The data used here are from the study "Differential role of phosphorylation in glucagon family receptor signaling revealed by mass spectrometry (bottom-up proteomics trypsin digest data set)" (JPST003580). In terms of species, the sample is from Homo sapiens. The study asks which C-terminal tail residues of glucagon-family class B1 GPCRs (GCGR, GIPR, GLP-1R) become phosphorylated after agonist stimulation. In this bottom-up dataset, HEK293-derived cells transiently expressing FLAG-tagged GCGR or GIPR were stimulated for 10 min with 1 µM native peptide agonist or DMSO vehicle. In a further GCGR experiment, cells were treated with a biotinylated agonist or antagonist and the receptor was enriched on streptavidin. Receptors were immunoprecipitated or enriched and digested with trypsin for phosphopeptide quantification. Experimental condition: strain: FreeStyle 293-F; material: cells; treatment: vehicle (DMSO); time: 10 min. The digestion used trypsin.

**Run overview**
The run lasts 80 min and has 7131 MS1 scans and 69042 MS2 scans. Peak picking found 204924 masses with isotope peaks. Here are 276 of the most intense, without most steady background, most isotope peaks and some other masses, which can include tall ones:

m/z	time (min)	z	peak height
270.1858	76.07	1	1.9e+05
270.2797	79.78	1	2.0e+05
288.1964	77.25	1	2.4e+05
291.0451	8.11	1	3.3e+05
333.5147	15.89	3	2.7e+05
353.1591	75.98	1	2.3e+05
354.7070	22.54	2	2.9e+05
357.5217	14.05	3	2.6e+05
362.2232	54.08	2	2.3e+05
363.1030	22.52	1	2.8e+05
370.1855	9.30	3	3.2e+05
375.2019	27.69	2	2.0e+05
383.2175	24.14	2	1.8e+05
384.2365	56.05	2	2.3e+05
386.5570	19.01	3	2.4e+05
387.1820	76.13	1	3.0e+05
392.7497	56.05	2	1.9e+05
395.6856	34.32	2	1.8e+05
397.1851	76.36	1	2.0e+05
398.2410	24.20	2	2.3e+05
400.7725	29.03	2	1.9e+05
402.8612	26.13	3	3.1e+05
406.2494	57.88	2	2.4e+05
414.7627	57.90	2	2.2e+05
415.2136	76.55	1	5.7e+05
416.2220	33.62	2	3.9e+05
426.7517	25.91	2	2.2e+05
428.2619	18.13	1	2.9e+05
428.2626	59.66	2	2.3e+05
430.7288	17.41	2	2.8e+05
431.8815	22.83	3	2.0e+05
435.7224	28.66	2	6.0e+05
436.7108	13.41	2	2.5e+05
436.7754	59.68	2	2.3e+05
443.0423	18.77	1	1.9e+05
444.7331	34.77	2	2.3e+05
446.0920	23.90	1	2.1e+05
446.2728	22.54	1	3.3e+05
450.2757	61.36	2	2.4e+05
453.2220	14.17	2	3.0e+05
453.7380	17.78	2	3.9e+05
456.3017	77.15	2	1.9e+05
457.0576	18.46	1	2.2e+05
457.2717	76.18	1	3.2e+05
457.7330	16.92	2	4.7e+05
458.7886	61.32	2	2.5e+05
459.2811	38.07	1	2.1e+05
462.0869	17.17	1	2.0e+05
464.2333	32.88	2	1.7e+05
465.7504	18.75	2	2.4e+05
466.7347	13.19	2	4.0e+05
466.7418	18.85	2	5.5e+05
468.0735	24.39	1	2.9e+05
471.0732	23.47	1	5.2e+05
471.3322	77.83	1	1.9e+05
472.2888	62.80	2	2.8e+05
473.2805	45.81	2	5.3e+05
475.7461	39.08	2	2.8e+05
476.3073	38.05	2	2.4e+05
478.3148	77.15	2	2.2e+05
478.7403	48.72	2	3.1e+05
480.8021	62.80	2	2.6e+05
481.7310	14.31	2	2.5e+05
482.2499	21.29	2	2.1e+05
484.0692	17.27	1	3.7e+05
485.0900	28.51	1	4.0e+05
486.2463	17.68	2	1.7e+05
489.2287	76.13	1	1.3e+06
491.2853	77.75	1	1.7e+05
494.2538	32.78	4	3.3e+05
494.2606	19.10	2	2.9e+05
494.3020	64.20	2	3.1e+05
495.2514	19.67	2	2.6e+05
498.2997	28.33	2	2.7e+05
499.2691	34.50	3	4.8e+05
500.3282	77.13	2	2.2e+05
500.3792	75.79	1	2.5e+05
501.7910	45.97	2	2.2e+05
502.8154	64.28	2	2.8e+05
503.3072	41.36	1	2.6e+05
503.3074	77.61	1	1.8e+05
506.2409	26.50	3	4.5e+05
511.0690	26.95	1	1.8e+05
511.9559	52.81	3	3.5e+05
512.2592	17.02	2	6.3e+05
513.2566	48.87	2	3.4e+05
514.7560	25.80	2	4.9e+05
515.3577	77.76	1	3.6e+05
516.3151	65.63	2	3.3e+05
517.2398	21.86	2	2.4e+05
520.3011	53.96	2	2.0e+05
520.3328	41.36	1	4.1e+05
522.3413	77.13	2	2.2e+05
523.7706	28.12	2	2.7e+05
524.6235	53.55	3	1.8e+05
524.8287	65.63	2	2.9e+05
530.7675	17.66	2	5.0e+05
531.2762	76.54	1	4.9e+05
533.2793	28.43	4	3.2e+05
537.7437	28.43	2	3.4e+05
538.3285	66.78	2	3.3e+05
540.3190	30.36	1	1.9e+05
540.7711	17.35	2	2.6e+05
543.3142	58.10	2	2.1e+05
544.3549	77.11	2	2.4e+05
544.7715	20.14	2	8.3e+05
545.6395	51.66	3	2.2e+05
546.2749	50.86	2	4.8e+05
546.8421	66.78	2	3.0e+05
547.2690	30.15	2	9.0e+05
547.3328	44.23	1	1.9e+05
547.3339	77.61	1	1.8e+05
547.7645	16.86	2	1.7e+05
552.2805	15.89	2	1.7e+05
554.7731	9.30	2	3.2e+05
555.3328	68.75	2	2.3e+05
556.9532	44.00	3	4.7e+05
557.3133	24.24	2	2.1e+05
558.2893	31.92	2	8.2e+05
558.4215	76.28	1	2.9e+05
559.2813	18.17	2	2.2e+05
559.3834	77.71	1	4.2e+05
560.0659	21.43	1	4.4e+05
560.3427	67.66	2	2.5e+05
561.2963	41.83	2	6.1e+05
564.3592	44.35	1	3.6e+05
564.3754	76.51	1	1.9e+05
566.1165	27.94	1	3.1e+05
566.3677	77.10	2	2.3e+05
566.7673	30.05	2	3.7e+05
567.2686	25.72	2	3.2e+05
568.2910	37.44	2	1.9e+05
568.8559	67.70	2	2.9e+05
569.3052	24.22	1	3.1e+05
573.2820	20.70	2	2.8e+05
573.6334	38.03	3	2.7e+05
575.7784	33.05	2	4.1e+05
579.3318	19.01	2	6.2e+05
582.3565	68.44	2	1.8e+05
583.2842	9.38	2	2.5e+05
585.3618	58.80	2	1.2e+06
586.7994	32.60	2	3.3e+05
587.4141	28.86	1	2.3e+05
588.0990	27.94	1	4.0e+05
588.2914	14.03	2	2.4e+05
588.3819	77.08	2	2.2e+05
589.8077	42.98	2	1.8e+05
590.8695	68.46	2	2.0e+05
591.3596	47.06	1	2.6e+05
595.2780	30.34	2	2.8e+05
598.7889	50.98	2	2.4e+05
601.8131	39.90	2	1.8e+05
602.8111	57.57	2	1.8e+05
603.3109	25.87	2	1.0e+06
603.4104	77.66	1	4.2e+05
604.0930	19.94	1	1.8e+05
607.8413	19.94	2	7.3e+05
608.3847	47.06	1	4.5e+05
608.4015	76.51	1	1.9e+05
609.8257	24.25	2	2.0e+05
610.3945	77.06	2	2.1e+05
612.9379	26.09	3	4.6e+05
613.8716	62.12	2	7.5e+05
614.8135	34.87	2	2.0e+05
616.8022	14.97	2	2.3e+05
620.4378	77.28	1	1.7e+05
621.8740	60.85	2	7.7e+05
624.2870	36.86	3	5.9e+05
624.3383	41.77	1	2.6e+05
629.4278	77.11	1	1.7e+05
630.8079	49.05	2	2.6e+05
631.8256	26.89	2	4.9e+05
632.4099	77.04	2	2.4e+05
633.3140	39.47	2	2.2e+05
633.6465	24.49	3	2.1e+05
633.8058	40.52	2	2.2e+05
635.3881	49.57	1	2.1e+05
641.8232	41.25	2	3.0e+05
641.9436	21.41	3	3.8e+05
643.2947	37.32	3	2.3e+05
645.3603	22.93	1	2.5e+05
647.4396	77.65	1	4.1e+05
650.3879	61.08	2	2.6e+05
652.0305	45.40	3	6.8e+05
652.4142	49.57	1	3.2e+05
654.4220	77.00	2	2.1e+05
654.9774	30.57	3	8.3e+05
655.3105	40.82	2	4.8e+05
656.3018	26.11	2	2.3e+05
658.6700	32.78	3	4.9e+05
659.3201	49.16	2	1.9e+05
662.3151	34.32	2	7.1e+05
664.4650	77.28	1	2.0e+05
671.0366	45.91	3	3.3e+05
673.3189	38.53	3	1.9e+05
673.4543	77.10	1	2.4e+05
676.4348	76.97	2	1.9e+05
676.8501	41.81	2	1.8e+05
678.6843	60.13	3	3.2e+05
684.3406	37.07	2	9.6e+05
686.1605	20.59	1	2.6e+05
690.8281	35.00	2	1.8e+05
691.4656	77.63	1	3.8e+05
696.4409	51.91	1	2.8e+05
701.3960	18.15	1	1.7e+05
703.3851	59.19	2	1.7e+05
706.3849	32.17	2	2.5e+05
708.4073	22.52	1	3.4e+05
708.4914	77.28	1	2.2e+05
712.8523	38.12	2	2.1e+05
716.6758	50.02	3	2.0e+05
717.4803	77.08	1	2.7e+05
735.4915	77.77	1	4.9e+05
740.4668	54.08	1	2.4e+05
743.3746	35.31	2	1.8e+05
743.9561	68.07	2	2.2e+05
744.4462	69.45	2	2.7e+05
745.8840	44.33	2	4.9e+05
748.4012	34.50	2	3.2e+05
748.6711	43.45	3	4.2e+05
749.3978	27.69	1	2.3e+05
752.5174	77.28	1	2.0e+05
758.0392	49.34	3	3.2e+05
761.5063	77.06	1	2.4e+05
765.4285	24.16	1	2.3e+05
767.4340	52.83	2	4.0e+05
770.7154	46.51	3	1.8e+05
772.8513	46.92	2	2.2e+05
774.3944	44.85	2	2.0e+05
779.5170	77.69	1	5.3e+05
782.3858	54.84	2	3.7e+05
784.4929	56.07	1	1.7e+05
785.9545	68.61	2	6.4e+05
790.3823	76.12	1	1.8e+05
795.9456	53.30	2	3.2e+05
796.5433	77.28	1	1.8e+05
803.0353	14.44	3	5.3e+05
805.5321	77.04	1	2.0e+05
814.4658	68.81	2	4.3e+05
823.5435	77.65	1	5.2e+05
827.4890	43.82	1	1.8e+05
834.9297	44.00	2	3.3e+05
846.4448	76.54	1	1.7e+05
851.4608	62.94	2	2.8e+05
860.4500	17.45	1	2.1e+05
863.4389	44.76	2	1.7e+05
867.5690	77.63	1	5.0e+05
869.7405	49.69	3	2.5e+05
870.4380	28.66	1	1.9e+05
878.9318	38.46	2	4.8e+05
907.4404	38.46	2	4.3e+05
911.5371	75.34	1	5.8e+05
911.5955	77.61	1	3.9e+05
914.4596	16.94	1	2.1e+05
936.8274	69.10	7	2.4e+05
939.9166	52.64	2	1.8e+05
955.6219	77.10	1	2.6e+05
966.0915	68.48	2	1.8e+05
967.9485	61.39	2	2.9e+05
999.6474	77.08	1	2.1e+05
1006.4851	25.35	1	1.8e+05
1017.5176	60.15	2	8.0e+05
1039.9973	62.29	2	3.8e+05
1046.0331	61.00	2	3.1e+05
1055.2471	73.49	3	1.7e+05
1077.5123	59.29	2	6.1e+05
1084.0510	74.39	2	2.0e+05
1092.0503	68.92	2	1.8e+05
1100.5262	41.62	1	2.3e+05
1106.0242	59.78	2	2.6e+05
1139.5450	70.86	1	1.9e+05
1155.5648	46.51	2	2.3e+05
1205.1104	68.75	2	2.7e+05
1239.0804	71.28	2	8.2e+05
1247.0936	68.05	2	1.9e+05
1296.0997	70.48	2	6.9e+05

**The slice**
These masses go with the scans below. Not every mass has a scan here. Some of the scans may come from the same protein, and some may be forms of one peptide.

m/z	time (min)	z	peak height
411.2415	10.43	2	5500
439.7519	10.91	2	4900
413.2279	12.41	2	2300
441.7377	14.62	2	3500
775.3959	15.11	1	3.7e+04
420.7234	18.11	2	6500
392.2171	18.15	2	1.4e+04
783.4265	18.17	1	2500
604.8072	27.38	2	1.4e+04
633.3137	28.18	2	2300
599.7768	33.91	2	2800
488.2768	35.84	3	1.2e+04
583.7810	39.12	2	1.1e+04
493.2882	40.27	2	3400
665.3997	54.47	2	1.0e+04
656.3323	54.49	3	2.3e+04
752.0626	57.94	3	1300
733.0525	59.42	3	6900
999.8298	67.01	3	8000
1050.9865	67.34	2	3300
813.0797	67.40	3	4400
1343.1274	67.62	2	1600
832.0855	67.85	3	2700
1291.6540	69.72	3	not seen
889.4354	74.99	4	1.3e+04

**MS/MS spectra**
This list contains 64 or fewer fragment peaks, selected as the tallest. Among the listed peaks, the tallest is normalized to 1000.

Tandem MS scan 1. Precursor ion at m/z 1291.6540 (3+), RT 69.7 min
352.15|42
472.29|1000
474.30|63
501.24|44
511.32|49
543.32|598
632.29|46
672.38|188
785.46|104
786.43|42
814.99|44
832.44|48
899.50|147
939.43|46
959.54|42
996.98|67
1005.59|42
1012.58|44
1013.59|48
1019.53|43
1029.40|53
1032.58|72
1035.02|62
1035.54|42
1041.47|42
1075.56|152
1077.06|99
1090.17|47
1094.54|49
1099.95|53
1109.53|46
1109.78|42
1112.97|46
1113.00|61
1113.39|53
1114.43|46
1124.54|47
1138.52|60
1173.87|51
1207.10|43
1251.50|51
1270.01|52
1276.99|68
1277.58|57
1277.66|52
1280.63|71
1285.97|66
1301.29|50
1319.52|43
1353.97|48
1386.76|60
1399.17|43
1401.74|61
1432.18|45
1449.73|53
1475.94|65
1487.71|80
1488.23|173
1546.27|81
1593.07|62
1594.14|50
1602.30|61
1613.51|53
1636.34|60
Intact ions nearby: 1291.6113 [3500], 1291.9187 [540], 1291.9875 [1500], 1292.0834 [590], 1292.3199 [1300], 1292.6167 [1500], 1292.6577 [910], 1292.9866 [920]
Interpretation: [Carbamidomethyl]-LLISHEAPLTGGFASEISSTVQEEC[Carbamidomethyl]FLNLEAPISR
Assignment confidence: doubtful, 25%
Also possible: LLISH[Carbamidomethyl]EAPLTGGFASEISSTVQEEC[Carbamidomethyl]FLNLEAPISR - doubtful, 5%; other - leaning, 70%
These differ only in where the modification sits.
From: 2-oxoisovalerate dehydrogenase subunit beta, mitochondrial (BCKDHB, P21953), if the peptide is right
Marked peaks, taking the likeliest candidate:
y4	472.29
y5	543.32
y6	672.38
y7	785.46
y8	899.50
y17++	996.98
y9	1012.58
b9-H2O	1013.59
b20++	1035.02
b21-H2O++	1075.56
precursor-NH3+++	1285.97
b27++	1487.71

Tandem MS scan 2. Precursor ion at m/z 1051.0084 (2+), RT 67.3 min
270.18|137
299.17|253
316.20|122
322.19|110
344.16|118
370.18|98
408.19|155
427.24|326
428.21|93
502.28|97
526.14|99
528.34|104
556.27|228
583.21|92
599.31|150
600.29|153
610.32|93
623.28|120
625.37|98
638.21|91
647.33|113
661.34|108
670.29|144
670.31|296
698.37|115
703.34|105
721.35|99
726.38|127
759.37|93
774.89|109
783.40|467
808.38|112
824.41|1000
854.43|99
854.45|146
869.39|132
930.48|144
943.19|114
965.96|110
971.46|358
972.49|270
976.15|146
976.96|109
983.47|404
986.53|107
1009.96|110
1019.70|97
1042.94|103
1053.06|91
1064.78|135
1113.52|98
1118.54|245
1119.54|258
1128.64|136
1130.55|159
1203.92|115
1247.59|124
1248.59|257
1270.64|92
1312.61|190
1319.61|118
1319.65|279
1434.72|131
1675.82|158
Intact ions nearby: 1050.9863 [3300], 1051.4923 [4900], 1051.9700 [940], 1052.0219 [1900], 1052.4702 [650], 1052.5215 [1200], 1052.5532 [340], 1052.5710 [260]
Interpretation: [Carbamidomethyl]-LQQENLAEFFPQNYFR
Assignment confidence: fairly confident, 90%
Also possible: n/a
From: Telomere length regulation protein TEL2 homolog (TELO2, Q9Y4R8)
Marked peaks:
b2	299.17
y2	322.19
b3	427.24
internal ENLA	428.21
b4	556.27
b5	670.31
b6	783.40
y6	824.41
b7	854.43
y15++	965.96
y7	971.46
b8	983.47
b9-NH3	1113.52
y8	1118.54
y8 isotope	1119.54
b9	1130.55
y9	1247.59

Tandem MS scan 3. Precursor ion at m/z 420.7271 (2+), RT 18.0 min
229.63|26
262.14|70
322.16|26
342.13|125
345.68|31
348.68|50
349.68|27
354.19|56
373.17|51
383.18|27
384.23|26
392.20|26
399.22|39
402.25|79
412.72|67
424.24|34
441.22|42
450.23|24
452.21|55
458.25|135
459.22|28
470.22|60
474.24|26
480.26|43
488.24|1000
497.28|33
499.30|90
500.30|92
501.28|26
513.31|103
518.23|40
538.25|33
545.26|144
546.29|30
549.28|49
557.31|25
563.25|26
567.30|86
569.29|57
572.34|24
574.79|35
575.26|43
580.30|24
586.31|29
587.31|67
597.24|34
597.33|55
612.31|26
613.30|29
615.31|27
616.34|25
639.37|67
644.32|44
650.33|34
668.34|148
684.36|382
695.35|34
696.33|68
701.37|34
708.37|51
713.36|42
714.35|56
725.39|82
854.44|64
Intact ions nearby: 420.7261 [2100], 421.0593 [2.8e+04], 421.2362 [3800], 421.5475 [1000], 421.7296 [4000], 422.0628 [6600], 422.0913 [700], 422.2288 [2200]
Interpretation: [Carbamidomethyl]-VPVPEDK
Assignment confidence: tentative, 40%
Also possible: other - tentative, 60%
From: ATP synthase peripheral stalk subunit d, mitochondrial (ATP5PD, O75947), if the peptide is right
Marked peaks:
y2	262.14
internal PED	342.13
y3-H2O	373.17
y4-H2O	470.22
y4	488.24
internal PVPED	538.25
y5-H2O	569.29
y5	587.31
y6	684.36

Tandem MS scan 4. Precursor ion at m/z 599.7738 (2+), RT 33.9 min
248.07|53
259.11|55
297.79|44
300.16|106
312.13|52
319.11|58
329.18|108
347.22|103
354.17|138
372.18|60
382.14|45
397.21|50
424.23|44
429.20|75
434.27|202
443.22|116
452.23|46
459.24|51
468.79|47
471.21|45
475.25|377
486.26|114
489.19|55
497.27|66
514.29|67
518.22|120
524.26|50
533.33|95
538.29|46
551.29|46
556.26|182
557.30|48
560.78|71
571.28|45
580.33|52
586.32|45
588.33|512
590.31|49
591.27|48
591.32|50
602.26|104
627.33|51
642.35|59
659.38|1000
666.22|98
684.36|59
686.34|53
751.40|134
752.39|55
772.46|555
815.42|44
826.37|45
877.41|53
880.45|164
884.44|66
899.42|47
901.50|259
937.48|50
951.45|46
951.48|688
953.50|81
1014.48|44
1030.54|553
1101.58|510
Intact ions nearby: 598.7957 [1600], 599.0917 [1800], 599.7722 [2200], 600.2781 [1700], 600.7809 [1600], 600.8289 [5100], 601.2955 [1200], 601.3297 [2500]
Interpretation: SC[Carbamidomethyl]AEW[Dioxidation]VSLSK
Assignment confidence: fairly confident, 90%
Also possible: n/a
From: ATP synthase peripheral stalk subunit d, mitochondrial (ATP5PD, O75947)
Marked peaks:
b2	248.07
b3	319.11
y3	347.22
y4	434.27
y5	533.33
y9++	556.26
precursor-NH3++	591.27
b5	666.22
y6	751.40
y7	880.45
y8	951.48

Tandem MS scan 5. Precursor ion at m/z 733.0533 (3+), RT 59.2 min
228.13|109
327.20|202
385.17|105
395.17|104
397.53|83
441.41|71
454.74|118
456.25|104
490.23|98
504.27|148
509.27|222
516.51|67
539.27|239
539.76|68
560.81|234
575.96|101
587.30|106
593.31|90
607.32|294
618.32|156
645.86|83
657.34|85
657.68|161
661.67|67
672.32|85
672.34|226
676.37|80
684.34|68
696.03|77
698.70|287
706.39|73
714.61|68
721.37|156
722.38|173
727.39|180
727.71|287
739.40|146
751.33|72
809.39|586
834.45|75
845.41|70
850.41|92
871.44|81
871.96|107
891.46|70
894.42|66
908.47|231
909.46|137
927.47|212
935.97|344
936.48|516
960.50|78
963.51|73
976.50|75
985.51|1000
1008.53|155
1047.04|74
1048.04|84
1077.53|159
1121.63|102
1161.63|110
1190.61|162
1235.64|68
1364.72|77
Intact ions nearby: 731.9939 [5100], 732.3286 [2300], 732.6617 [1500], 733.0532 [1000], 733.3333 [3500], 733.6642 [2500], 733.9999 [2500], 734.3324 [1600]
Interpretation: NLVEQHIQDIVVHYTFNK
Assignment confidence: confident, 99%
Also possible: n/a
From: Dolichyl-diphosphooligosaccharide--protein glycosyltransferase subunit 1 (RPN1, P04843)
Marked peaks:
b2	228.13
b3	327.20
internal EQH	395.17
y7++	454.74
b4	456.25
y8++	504.27
y4	509.27
b9++	539.27
y9++	560.81
b10-NH3++	587.30
y10++	618.32
y16+++	657.34
y5	672.34
b6	721.37
precursor-NH3+++	727.39
precursor-NH3+++ isotope	727.71
y6	809.39
b7	834.45
y14++	871.44
y7	908.47
y15-NH3++	927.47
y15++	935.97
y15++ isotope	936.48
b16-NH3++	960.50
y16-H2O++	976.50
y16++	985.51
b9	1077.53
b10	1190.61
y10	1235.64

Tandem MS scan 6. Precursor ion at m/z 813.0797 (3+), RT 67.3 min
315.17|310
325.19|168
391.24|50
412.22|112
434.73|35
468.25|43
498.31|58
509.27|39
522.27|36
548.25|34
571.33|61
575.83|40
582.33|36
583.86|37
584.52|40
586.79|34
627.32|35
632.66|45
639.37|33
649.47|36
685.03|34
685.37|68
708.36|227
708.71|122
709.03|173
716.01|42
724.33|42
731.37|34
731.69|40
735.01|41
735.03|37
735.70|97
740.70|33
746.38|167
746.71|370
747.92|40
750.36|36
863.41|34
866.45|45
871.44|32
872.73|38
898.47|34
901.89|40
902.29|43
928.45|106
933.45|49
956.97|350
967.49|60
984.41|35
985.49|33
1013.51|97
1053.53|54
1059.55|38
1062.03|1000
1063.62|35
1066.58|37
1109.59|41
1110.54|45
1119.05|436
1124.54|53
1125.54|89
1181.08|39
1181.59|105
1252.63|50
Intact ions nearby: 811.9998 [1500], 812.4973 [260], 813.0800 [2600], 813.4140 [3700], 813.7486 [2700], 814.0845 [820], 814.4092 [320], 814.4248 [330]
Interpretation: SINPLGGFVHYGEVTNDFVMLK
Assignment confidence: confident, 99%
Also possible: n/a
From: Large ribosomal subunit protein uL3 (RPL3, P39023)
Marked peaks:
b3	315.17
internal INP	325.19
y3	391.24
b4	412.22
internal PLGGFV	571.33
b6	582.33
y12++	708.36
y20+++	746.38
y20+++ isotope	746.71
y7	866.45
y16++	928.45
y17++	956.97
y8	967.49
y18++	1013.51
y19-NH3++	1053.53
y19++	1062.03
y9	1066.58
y20-NH3++	1110.54
y20++	1119.05
y11	1252.63

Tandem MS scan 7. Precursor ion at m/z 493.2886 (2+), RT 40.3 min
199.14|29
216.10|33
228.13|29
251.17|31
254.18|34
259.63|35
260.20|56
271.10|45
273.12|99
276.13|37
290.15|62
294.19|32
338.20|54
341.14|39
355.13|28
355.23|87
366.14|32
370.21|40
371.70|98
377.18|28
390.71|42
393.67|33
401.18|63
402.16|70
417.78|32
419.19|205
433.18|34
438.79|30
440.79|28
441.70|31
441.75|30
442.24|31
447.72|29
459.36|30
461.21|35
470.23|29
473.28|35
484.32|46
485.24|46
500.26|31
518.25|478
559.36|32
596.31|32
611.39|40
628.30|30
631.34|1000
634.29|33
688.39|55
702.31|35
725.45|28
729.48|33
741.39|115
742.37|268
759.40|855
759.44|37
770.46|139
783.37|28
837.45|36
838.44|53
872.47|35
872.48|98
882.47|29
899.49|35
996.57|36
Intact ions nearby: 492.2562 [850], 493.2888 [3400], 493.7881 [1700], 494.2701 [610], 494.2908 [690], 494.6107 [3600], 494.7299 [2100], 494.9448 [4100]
Interpretation: LLQLVEDR
Assignment confidence: confident, 99%
Also possible: n/a
From: Probable ATP-dependent RNA helicase DDX5 (DDX5, P17844)
Marked peaks:
y4++	259.63
y2-NH3	273.12
y2	290.15
b3-NH3	338.20
b3	355.23
y3-H2O	401.18
y3-NH3	402.16
y3	419.19
y4	518.25
y5	631.34
y6-H2O	741.39
y6-NH3	742.37
y6	759.40
y7	872.48

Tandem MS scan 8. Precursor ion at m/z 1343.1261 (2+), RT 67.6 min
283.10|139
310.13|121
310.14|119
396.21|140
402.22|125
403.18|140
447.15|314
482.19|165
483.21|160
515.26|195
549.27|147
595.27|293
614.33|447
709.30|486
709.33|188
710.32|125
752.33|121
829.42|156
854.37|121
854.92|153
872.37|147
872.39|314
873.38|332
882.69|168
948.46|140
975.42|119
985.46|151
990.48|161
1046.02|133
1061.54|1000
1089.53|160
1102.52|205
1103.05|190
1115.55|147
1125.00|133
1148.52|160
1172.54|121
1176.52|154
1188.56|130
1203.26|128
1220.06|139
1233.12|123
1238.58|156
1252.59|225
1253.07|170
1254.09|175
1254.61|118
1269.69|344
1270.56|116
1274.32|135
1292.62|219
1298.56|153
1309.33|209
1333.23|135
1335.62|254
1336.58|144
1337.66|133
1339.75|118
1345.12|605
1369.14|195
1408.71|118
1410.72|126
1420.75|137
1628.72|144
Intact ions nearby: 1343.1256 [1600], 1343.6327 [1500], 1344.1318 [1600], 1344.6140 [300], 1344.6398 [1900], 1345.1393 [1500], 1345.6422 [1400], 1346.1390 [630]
Interpretation: THYIVGYNLPSYEYLYNLGDQY
Assignment confidence: confident, 99%
Also possible: n/a
From: Dolichyl-diphosphooligosaccharide--protein glycosyltransferase subunit 1 (RPN1, P04843)
Marked peaks:
y2	310.14
y4	482.19
b4	515.26
y5	595.27
b5	614.33
y6	709.30
y7-H2O	854.37
y7	872.37
b8	948.46
y8	985.46
b17++	1046.02
b9	1061.54
b18++	1102.52
y9	1148.52
b20++	1188.56
b21++	1252.59
y21++	1292.62
b12	1408.71

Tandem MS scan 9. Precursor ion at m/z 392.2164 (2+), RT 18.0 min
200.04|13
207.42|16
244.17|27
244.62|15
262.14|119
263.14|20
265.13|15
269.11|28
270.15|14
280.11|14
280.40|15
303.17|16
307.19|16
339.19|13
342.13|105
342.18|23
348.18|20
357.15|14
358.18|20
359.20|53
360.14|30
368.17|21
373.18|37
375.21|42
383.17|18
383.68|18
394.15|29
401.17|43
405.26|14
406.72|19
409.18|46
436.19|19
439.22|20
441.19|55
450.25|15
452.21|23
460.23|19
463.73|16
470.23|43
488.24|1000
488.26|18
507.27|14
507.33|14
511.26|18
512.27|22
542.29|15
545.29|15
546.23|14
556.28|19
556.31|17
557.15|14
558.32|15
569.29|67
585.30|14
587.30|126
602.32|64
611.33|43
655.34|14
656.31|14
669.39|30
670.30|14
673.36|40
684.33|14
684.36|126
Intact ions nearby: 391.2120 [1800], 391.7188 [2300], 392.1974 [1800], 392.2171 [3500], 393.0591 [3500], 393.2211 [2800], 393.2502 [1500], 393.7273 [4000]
Interpretation: VPVPEDK
Assignment confidence: fairly confident, 95%
Also possible: n/a
From: ATP synthase peripheral stalk subunit d, mitochondrial (ATP5PD, O75947)
Marked peaks:
y4++	244.62
y2	262.14
internal PED	342.13
y3-H2O	373.18
y4-H2O	470.23
y4	488.24
y5-H2O	569.29
y5	587.30
y6	684.36

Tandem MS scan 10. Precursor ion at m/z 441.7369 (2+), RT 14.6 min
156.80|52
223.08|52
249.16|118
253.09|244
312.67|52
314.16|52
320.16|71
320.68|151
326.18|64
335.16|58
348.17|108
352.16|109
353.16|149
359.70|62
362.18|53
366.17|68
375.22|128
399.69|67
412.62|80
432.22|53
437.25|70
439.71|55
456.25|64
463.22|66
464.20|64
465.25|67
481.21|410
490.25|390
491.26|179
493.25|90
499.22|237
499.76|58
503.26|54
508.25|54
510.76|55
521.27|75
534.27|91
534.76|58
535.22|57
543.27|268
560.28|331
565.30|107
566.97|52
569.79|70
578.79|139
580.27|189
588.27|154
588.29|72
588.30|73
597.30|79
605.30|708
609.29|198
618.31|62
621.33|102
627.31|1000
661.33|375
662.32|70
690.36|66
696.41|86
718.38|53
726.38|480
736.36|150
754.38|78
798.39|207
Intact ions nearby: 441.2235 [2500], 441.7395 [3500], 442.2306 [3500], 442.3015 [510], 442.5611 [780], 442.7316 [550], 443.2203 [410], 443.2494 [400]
Interpretation: [Carbamidomethyl]-VVHDLDK
Assignment confidence: leaning, 80%
Also possible: other - doubtful, 20%
From: Mitochondrial inner membrane protein OXA1L (OXA1L, Q15070), if the peptide is right
Marked peaks:
y5++	314.16
internal VHD	352.16
internal HDL	366.17
y3	375.22
internal VHDL	465.25
internal HDLD	481.21
y4	490.25
b4	508.25
y5-H2O	609.29
b5	621.33
y5	627.31
y6	726.38
b6	736.36

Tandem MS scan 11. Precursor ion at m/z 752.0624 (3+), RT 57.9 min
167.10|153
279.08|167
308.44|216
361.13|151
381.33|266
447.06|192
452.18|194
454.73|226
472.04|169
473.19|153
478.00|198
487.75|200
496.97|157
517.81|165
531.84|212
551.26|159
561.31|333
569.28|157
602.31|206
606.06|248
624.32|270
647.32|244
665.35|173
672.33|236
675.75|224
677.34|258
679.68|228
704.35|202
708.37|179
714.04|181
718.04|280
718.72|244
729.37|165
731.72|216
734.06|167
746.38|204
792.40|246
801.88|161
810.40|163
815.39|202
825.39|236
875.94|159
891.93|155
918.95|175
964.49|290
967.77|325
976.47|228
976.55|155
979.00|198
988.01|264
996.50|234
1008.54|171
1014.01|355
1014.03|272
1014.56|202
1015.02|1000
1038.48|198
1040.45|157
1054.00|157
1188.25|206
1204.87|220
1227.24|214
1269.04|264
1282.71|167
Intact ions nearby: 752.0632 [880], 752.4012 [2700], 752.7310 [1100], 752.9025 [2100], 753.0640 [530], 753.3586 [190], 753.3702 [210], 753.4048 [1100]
Interpretation: NLVEQH[Carbamidomethyl]IQDIVVHYTFNK
Assignment confidence: doubtful, 20%
Also possible: NLVEQHIQD[Carbamidomethyl]IVVHYTFNK - doubtful, 5%; NLVE[Carbamidomethyl]QHIQDIVVHYTFNK - doubtful, 5%; other - leaning, 70%
These differ only in where the modification sits.
From: Dolichyl-diphosphooligosaccharide--protein glycosyltransferase subunit 1 (RPN1, P04843), if the peptide is right
Marked peaks, taking the likeliest candidate:
y7++	454.73
b10++	624.32
y5	672.33
y17+++	714.04
precursor-NH3+++	746.38
y15++	964.49
y16++	1014.03

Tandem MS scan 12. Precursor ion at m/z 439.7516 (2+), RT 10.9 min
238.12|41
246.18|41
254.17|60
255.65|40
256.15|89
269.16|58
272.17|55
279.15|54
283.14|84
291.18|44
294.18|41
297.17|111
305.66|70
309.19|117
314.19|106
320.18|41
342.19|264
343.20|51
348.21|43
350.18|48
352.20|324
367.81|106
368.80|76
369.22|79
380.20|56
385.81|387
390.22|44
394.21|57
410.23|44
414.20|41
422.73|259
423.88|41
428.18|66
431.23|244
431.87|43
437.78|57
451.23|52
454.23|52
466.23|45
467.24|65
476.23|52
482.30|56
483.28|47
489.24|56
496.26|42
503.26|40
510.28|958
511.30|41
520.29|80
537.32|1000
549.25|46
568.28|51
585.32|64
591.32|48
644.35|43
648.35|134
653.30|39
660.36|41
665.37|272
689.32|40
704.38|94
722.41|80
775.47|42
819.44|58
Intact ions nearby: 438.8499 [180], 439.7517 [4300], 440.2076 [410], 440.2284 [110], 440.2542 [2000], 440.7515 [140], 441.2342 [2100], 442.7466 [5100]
Interpretation: [Carbamidomethyl]-RQPAPPR
Assignment confidence: fairly confident, 85%
Also possible: other - doubtful, 15%
From: Large ribosomal subunit protein eL21 (RPL21, P46778)
Marked peaks:
b4++	255.65
y5++	269.16
y2	272.17
a2	314.19
b2	342.19
y3-NH3	352.20
y3	369.22
internal QPAP	394.21
precursor-NH3++	431.23
b4	510.28
y5-NH3	520.29
y5	537.32
y6-NH3	648.35
y6	665.37

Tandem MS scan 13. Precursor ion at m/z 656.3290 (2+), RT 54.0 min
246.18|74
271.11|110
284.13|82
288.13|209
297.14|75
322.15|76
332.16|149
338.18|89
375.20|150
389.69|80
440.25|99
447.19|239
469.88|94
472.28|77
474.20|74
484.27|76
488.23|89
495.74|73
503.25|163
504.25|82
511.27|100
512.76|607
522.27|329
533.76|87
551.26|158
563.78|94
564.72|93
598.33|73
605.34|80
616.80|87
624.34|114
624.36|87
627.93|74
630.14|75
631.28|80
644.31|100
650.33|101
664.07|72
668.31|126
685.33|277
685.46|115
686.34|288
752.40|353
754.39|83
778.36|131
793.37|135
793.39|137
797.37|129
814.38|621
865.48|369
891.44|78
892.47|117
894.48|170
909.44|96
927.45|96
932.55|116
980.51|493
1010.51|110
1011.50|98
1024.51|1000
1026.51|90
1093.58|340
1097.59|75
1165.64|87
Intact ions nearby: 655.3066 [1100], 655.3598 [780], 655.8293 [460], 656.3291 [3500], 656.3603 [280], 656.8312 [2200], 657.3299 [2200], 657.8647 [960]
Interpretation: WTPIEYFNNK
Assignment confidence: fairly confident, 90%
Also possible: n/a
Marked peaks:
b2	288.13
y3	375.20
internal PIEY	503.25
y8-NH3++	504.25
y8++	512.76
y4	522.27
y5-NH3	668.31
y5	685.33
y6	814.38
y7-H2O	909.44
y7	927.45
y8	1024.51

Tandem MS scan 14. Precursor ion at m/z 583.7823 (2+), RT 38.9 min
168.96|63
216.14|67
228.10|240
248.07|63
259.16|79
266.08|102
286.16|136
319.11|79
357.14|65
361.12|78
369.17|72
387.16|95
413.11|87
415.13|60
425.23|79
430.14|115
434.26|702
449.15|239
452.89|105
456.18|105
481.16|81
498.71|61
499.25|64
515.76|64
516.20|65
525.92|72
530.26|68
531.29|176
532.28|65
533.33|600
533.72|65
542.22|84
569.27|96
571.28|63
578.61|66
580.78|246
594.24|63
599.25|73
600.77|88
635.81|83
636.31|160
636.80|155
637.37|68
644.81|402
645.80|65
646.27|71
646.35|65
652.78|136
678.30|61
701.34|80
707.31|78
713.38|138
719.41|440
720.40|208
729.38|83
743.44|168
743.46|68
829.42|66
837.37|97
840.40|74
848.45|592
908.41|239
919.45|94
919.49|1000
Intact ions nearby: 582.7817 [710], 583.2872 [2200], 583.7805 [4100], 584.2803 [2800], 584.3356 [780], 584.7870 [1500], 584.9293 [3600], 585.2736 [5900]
Compared with scan 4, the neutral mass is about 31.98 Da lighter. Recurring here: that scan's b2, b3, y4 and y5. Moved by the same mass: scan 4's y6 to 719.41, y7 to 848.45, y8 to 919.49.
Interpretation: SC[Carbamidomethyl]AEWVSLSK
Assignment confidence: confident, 99%
Also possible: n/a
From: ATP synthase peripheral stalk subunit d, mitochondrial (ATP5PD, O75947)
Marked peaks:
b2	248.07
b3	319.11
internal C[Carbamidomethyl]AE	361.12
b4-H2O	430.14
y4	434.26
y5	533.33
y6	719.41
y7	848.45
y8	919.49

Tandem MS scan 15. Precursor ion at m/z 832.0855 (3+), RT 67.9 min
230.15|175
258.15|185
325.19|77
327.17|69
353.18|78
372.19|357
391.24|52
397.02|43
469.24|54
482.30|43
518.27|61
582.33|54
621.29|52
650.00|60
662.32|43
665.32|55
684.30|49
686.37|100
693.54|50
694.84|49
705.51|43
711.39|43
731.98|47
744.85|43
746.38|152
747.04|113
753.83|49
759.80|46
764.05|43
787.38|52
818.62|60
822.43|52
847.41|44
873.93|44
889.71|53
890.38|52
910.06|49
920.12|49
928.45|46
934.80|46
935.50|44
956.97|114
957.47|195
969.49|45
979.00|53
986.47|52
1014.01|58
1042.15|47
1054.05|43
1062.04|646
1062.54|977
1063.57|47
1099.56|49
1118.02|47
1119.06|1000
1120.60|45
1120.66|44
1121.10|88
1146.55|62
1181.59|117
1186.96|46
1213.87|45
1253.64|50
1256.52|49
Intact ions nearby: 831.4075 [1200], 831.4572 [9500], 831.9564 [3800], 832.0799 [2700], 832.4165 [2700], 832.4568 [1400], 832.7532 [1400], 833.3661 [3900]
Interpretation: [Carbamidomethyl]-SINPLGGFVHYGEVTNDFVMLK
Assignment confidence: tentative, 40%
Also possible: other - tentative, 60%
From: Large ribosomal subunit protein uL3 (RPL3, P39023), if the peptide is right
Marked peaks:
a2	230.15
b2	258.15
b3	372.19
y3	391.24
b4	469.24
b5	582.33
y20+++	746.38
y16++	928.45
y17++	956.97
y17++ isotope	957.47
y19++	1062.04
b10-NH3	1062.54
b20++	1118.02
y20++	1119.06

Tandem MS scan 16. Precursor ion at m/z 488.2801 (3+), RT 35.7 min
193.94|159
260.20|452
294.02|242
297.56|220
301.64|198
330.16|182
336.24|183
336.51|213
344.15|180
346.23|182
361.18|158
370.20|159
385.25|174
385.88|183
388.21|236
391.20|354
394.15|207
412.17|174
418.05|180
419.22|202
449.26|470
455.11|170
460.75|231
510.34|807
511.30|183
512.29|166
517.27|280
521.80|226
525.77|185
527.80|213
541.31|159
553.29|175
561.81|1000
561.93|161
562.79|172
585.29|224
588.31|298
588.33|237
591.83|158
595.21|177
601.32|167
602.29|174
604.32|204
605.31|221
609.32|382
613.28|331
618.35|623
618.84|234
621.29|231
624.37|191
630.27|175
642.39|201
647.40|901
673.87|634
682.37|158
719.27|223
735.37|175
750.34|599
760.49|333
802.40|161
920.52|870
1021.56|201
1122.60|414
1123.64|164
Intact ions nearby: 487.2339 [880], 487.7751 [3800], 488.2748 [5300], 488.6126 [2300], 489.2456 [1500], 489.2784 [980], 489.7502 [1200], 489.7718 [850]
Interpretation: VQLTTC[Carbamidomethyl]IHHIIK
Assignment confidence: confident, 99%
Also possible: n/a
From: Importin-7 (IPO7, O95373)
Marked peaks:
y2	260.20
internal IHH	388.21
y7++	460.75
y4	510.34
y9-NH3++	553.29
y9++	561.81
y10++	618.35
y5	647.40
y11-NH3++	673.87
y11++	682.37
y6	760.49
y7	920.52
y8	1021.56
y9	1122.60

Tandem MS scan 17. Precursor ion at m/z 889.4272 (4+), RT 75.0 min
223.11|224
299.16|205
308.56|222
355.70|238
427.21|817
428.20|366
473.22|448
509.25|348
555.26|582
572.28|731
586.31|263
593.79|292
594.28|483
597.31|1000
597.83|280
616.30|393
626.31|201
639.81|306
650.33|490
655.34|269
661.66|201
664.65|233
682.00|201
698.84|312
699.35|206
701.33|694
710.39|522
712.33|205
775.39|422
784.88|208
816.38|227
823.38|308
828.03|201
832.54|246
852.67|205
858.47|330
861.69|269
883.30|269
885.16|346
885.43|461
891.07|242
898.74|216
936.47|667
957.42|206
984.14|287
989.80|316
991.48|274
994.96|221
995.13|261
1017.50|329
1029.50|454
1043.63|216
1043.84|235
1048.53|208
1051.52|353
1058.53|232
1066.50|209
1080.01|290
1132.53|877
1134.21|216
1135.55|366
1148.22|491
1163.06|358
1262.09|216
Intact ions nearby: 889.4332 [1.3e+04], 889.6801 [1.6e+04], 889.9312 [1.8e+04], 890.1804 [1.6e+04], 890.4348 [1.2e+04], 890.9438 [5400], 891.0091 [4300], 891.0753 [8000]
Interpretation: FPNNVEPVTNH[Carbamidomethyl]FITQWLNDVDC[Carbamidomethyl]FLGLHDR
Assignment confidence: doubtful, 30%
Also possible: other - leaning, 70%
From: Importin-7 (IPO7, O95373), if the peptide is right
Marked peaks:
y5++	299.16
y6++	355.70
y3	427.21
b4	473.22
y8++	509.25
b5-NH3	555.26
b5	572.28
y5	597.31
y10++	616.30
b6	701.33
y6	710.39
b13-NH3++	775.39
precursor-NH3++++	885.16
b16++	991.48
y16++	994.96
y24+++	995.13
y8	1017.50
y17++	1051.52
y9	1132.53

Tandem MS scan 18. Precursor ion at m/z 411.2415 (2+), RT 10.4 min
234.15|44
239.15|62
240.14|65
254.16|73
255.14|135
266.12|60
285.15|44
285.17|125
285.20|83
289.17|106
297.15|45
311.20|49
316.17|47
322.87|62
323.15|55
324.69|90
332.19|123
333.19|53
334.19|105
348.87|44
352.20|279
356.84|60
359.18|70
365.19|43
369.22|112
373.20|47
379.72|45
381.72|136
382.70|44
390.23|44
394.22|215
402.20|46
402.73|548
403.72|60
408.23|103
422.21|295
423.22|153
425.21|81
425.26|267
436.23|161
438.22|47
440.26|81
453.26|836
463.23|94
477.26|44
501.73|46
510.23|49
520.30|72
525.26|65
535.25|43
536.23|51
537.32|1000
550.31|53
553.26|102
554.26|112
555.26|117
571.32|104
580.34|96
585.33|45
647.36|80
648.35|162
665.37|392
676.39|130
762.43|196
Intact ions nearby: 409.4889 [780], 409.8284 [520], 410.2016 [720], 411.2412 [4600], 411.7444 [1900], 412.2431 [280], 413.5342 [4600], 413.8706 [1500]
Compared with scan 12, the neutral mass is about 57.02 Da lighter. The peaks in common include that scan's y3, y5 and y6. Shifted by that mass: that scan's b2 to 285.17, b4 to 453.26.
Interpretation: RQPAPPR
Assignment confidence: confident, 99%
Also possible: n/a
From: Large ribosomal subunit protein eL21 (RPL21, P46778)
Marked peaks:
y2-H2O	254.16
y2-NH3	255.14
b2	285.17
y6++	333.19
y3-NH3	352.20
b3-NH3	365.19
y3	369.22
precursor-NH3++	402.73
a4	425.26
b4-NH3	436.23
y4	440.26
b4	453.26
y5	537.32
b5	550.31
b6	647.36
y6-NH3	648.35
y6	665.37

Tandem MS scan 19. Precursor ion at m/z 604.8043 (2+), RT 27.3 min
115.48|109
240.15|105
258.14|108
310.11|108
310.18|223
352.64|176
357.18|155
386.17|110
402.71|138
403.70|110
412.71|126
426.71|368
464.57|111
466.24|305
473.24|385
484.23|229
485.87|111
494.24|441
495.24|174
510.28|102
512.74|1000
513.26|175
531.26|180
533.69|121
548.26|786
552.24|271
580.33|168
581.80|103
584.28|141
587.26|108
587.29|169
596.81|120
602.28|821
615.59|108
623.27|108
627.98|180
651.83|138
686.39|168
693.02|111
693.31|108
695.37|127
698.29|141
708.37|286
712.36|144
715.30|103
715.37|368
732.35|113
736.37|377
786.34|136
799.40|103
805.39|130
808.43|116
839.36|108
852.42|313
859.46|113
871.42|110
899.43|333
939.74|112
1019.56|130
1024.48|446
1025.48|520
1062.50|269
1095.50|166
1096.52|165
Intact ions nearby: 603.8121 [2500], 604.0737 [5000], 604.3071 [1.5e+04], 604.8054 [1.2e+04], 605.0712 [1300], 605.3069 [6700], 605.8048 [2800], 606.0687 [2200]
Interpretation: LAGDHIEYYK
Assignment confidence: confident, 99%
Also possible: n/a
From: Mitochondrial inner membrane protein OXA1L (OXA1L, Q15070)
Marked peaks:
internal GDH	310.11
y2	310.18
b4	357.18
y6++	426.71
a5	466.24
y3	473.24
y7++	484.23
b5	494.24
y8++	512.74
y9++	548.26
y4-H2O	584.28
y4	602.28
a7	708.37
y5	715.37
b7	736.37
y6	852.42
b8	899.43
y8	1024.48
y8 isotope	1025.48
b9	1062.50
y9	1095.50

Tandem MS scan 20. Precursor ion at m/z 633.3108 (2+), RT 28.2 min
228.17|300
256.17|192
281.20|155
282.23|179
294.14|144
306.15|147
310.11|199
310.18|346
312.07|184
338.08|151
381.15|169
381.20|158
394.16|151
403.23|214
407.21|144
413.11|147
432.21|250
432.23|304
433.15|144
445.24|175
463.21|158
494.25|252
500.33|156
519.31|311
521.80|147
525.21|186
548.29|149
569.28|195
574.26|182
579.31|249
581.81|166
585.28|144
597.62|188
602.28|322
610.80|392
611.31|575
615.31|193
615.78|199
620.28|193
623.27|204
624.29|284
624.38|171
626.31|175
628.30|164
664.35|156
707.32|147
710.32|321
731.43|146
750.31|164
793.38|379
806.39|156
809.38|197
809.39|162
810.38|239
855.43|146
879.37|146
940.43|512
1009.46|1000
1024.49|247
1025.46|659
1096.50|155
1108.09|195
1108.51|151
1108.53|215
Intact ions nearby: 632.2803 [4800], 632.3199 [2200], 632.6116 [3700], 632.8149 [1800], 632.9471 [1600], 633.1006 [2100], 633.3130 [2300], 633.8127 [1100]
Interpretation: not identified

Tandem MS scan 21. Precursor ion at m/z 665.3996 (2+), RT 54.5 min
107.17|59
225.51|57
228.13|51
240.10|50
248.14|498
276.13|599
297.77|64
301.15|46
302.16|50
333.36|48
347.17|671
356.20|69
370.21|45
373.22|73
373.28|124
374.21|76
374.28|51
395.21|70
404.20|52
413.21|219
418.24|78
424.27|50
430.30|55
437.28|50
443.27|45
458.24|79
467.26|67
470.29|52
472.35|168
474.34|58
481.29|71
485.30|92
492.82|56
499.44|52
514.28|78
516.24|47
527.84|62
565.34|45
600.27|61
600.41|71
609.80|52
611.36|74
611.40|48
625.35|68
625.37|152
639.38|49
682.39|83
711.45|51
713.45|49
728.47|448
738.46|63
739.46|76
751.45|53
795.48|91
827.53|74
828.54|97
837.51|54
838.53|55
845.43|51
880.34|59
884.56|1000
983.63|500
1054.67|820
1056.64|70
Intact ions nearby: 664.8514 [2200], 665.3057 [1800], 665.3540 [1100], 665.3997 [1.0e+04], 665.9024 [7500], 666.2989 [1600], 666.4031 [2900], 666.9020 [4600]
Interpretation: [Carbamidomethyl]-AFAVGVQQVLLK
Assignment confidence: leaning, 65%
Also possible: other - doubtful, 35%
From: Importin-7 (IPO7, O95373), if the peptide is right
Marked peaks:
a2	248.14
b2	276.13
b3	347.17
internal VQQ	356.20
y3	373.28
y4	472.35
y10++	527.84
y5	600.41
y6-NH3	711.45
y6	728.47
y7	827.53
y8	884.56
y9	983.63
y10	1054.67

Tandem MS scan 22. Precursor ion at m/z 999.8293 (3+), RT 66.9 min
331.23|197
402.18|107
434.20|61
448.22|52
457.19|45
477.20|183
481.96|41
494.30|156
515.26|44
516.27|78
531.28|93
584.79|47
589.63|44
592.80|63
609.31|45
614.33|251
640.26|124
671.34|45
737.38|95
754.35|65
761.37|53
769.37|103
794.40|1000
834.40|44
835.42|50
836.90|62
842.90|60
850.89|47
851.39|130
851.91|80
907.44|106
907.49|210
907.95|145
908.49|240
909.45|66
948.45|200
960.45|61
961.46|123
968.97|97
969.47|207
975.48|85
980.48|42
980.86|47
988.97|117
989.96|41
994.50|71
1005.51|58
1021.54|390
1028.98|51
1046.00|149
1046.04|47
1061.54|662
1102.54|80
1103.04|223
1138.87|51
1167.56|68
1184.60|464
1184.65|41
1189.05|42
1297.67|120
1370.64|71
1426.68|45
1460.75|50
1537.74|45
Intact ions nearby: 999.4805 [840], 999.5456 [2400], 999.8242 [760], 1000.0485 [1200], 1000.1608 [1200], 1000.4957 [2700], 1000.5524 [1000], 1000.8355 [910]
Compared with scan 8, this peptide measures about 312.23 Da heavier. Recurring here: scan 8's b4, b5, b8, b9, b17++ and b18++. Moved by the same mass: scan 8's y4 to 794.40 (y7 here), y5 to 907.49 (y8 here), y6 to 1021.54 (y9 here), y7 to 1184.60 (y10 here), y8 to 1297.67 (y11 here).
Interpretation: THYIVGYNLPSYEYLYNLGDQYALK
Assignment confidence: confident, 99%
Also possible: n/a
From: Dolichyl-diphosphooligosaccharide--protein glycosyltransferase subunit 1 (RPN1, P04843)
Marked peaks:
y3	331.23
b3	402.18
internal VGYN	434.20
internal GYNL	448.22
internal PSYE	477.20
y4	494.30
b4	515.26
b9++	531.28
y10++	592.80
b5	614.33
internal PSYEY	640.26
b6	671.34
y6	737.38
b13++	769.37
y7	794.40
b7	834.40
b14++	850.89
b15++	907.44
y8	907.49
y8 isotope	908.49
b8	948.45
y16-NH3++	960.45
y16++	968.97
y16++ isotope	969.47
b16++	988.97
y9	1021.54
b17++	1046.00
b9	1061.54
b18++	1102.54
y10-NH3	1167.56
y10	1184.60
y11	1297.67
y12	1460.75
b13	1537.74

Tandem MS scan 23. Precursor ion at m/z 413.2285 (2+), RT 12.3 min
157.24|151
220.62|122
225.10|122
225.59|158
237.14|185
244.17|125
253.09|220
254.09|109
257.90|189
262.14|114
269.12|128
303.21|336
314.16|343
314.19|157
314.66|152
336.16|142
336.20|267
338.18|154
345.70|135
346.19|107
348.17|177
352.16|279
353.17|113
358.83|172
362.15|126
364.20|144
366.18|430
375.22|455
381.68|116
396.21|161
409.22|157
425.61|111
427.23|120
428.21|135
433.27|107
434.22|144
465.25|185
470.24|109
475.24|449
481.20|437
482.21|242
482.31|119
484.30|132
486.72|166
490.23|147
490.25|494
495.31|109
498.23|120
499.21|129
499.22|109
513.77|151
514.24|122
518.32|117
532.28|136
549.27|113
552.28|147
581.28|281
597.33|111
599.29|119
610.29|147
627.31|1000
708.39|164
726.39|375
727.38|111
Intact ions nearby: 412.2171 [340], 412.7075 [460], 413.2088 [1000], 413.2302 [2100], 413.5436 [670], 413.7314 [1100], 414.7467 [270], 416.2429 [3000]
Interpretation: VVHDLDK
Assignment confidence: fairly confident, 95%
Also possible: n/a
From: Mitochondrial inner membrane protein OXA1L (OXA1L, Q15070)
Marked peaks:
y2	262.14
y5++	314.16
b3	336.20
internal VHD	352.16
y3	375.22
internal VHDL	465.25
y4	490.25
y5-NH3	610.29
y5	627.31
y6	726.39

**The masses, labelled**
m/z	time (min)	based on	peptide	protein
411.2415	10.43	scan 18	RQPAPPR	RPL21
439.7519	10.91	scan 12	[Carbamidomethyl]-RQPAPPR	RPL21
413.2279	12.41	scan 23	VVHDLDK	OXA1L
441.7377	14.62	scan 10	[Carbamidomethyl]-VVHDLDK (uncertain)	OXA1L, if the peptide is right
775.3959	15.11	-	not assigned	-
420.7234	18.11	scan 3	[Carbamidomethyl]-VPVPEDK (only a guess)	ATP5PD, if the peptide is right
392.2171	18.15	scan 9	VPVPEDK	ATP5PD
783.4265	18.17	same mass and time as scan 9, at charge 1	VPVPEDK	ATP5PD
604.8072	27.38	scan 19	LAGDHIEYYK	OXA1L
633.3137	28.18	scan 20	not assigned	-
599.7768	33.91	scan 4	SC[Carbamidomethyl]AEW[Dioxidation]VSLSK	ATP5PD
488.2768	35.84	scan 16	VQLTTC[Carbamidomethyl]IHHIIK	IPO7
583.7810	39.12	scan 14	SC[Carbamidomethyl]AEWVSLSK	ATP5PD
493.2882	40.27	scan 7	LLQLVEDR	DDX5
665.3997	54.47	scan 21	[Carbamidomethyl]-AFAVGVQQVLLK (uncertain)	IPO7, if the peptide is right
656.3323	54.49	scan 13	WTPIEYFNNK	-
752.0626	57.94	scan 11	NLVEQH[Carbamidomethyl]IQDIVVHYTFNK (only a guess)	RPN1, if the peptide is right
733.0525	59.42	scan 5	NLVEQHIQDIVVHYTFNK	RPN1
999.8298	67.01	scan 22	THYIVGYNLPSYEYLYNLGDQYALK	RPN1
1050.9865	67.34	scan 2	[Carbamidomethyl]-LQQENLAEFFPQNYFR	TELO2
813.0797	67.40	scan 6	SINPLGGFVHYGEVTNDFVMLK	RPL3
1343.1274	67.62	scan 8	THYIVGYNLPSYEYLYNLGDQY	RPN1
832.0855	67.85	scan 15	[Carbamidomethyl]-SINPLGGFVHYGEVTNDFVMLK (only a guess)	RPL3, if the peptide is right
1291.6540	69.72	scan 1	[Carbamidomethyl]-LLISHEAPLTGGFASEISSTVQEEC[Carbamidomethyl]FLNLEAPISR (only a guess)	BCKDHB, if the peptide is right
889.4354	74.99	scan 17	FPNNVEPVTNH[Carbamidomethyl]FITQWLNDVDC[Carbamidomethyl]FLGLHDR (only a guess)	IPO7, if the peptide is right

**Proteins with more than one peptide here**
- Scans 4, 9 and 14: 2 peptides of ATP synthase peripheral stalk subunit d, mitochondrial (ATP5PD, O75947). These scans cover residues 79-85 and 100-109 of its 161 residues. Scan 3 may belong here too.
- Scans 5, 8 and 22: 3 peptides of Dolichyl-diphosphooligosaccharide--protein glycosyltransferase subunit 1 (RPN1, P04843). These scans cover residues 328-352 and 415-432 of its 607 residues. Scan 11 may belong here too.
- Scans 19 and 23: 2 peptides of Mitochondrial inner membrane protein OXA1L (OXA1L, Q15070). These scans cover residues 188-197 and 348-354 of its 435 residues. Scan 10 may belong here too.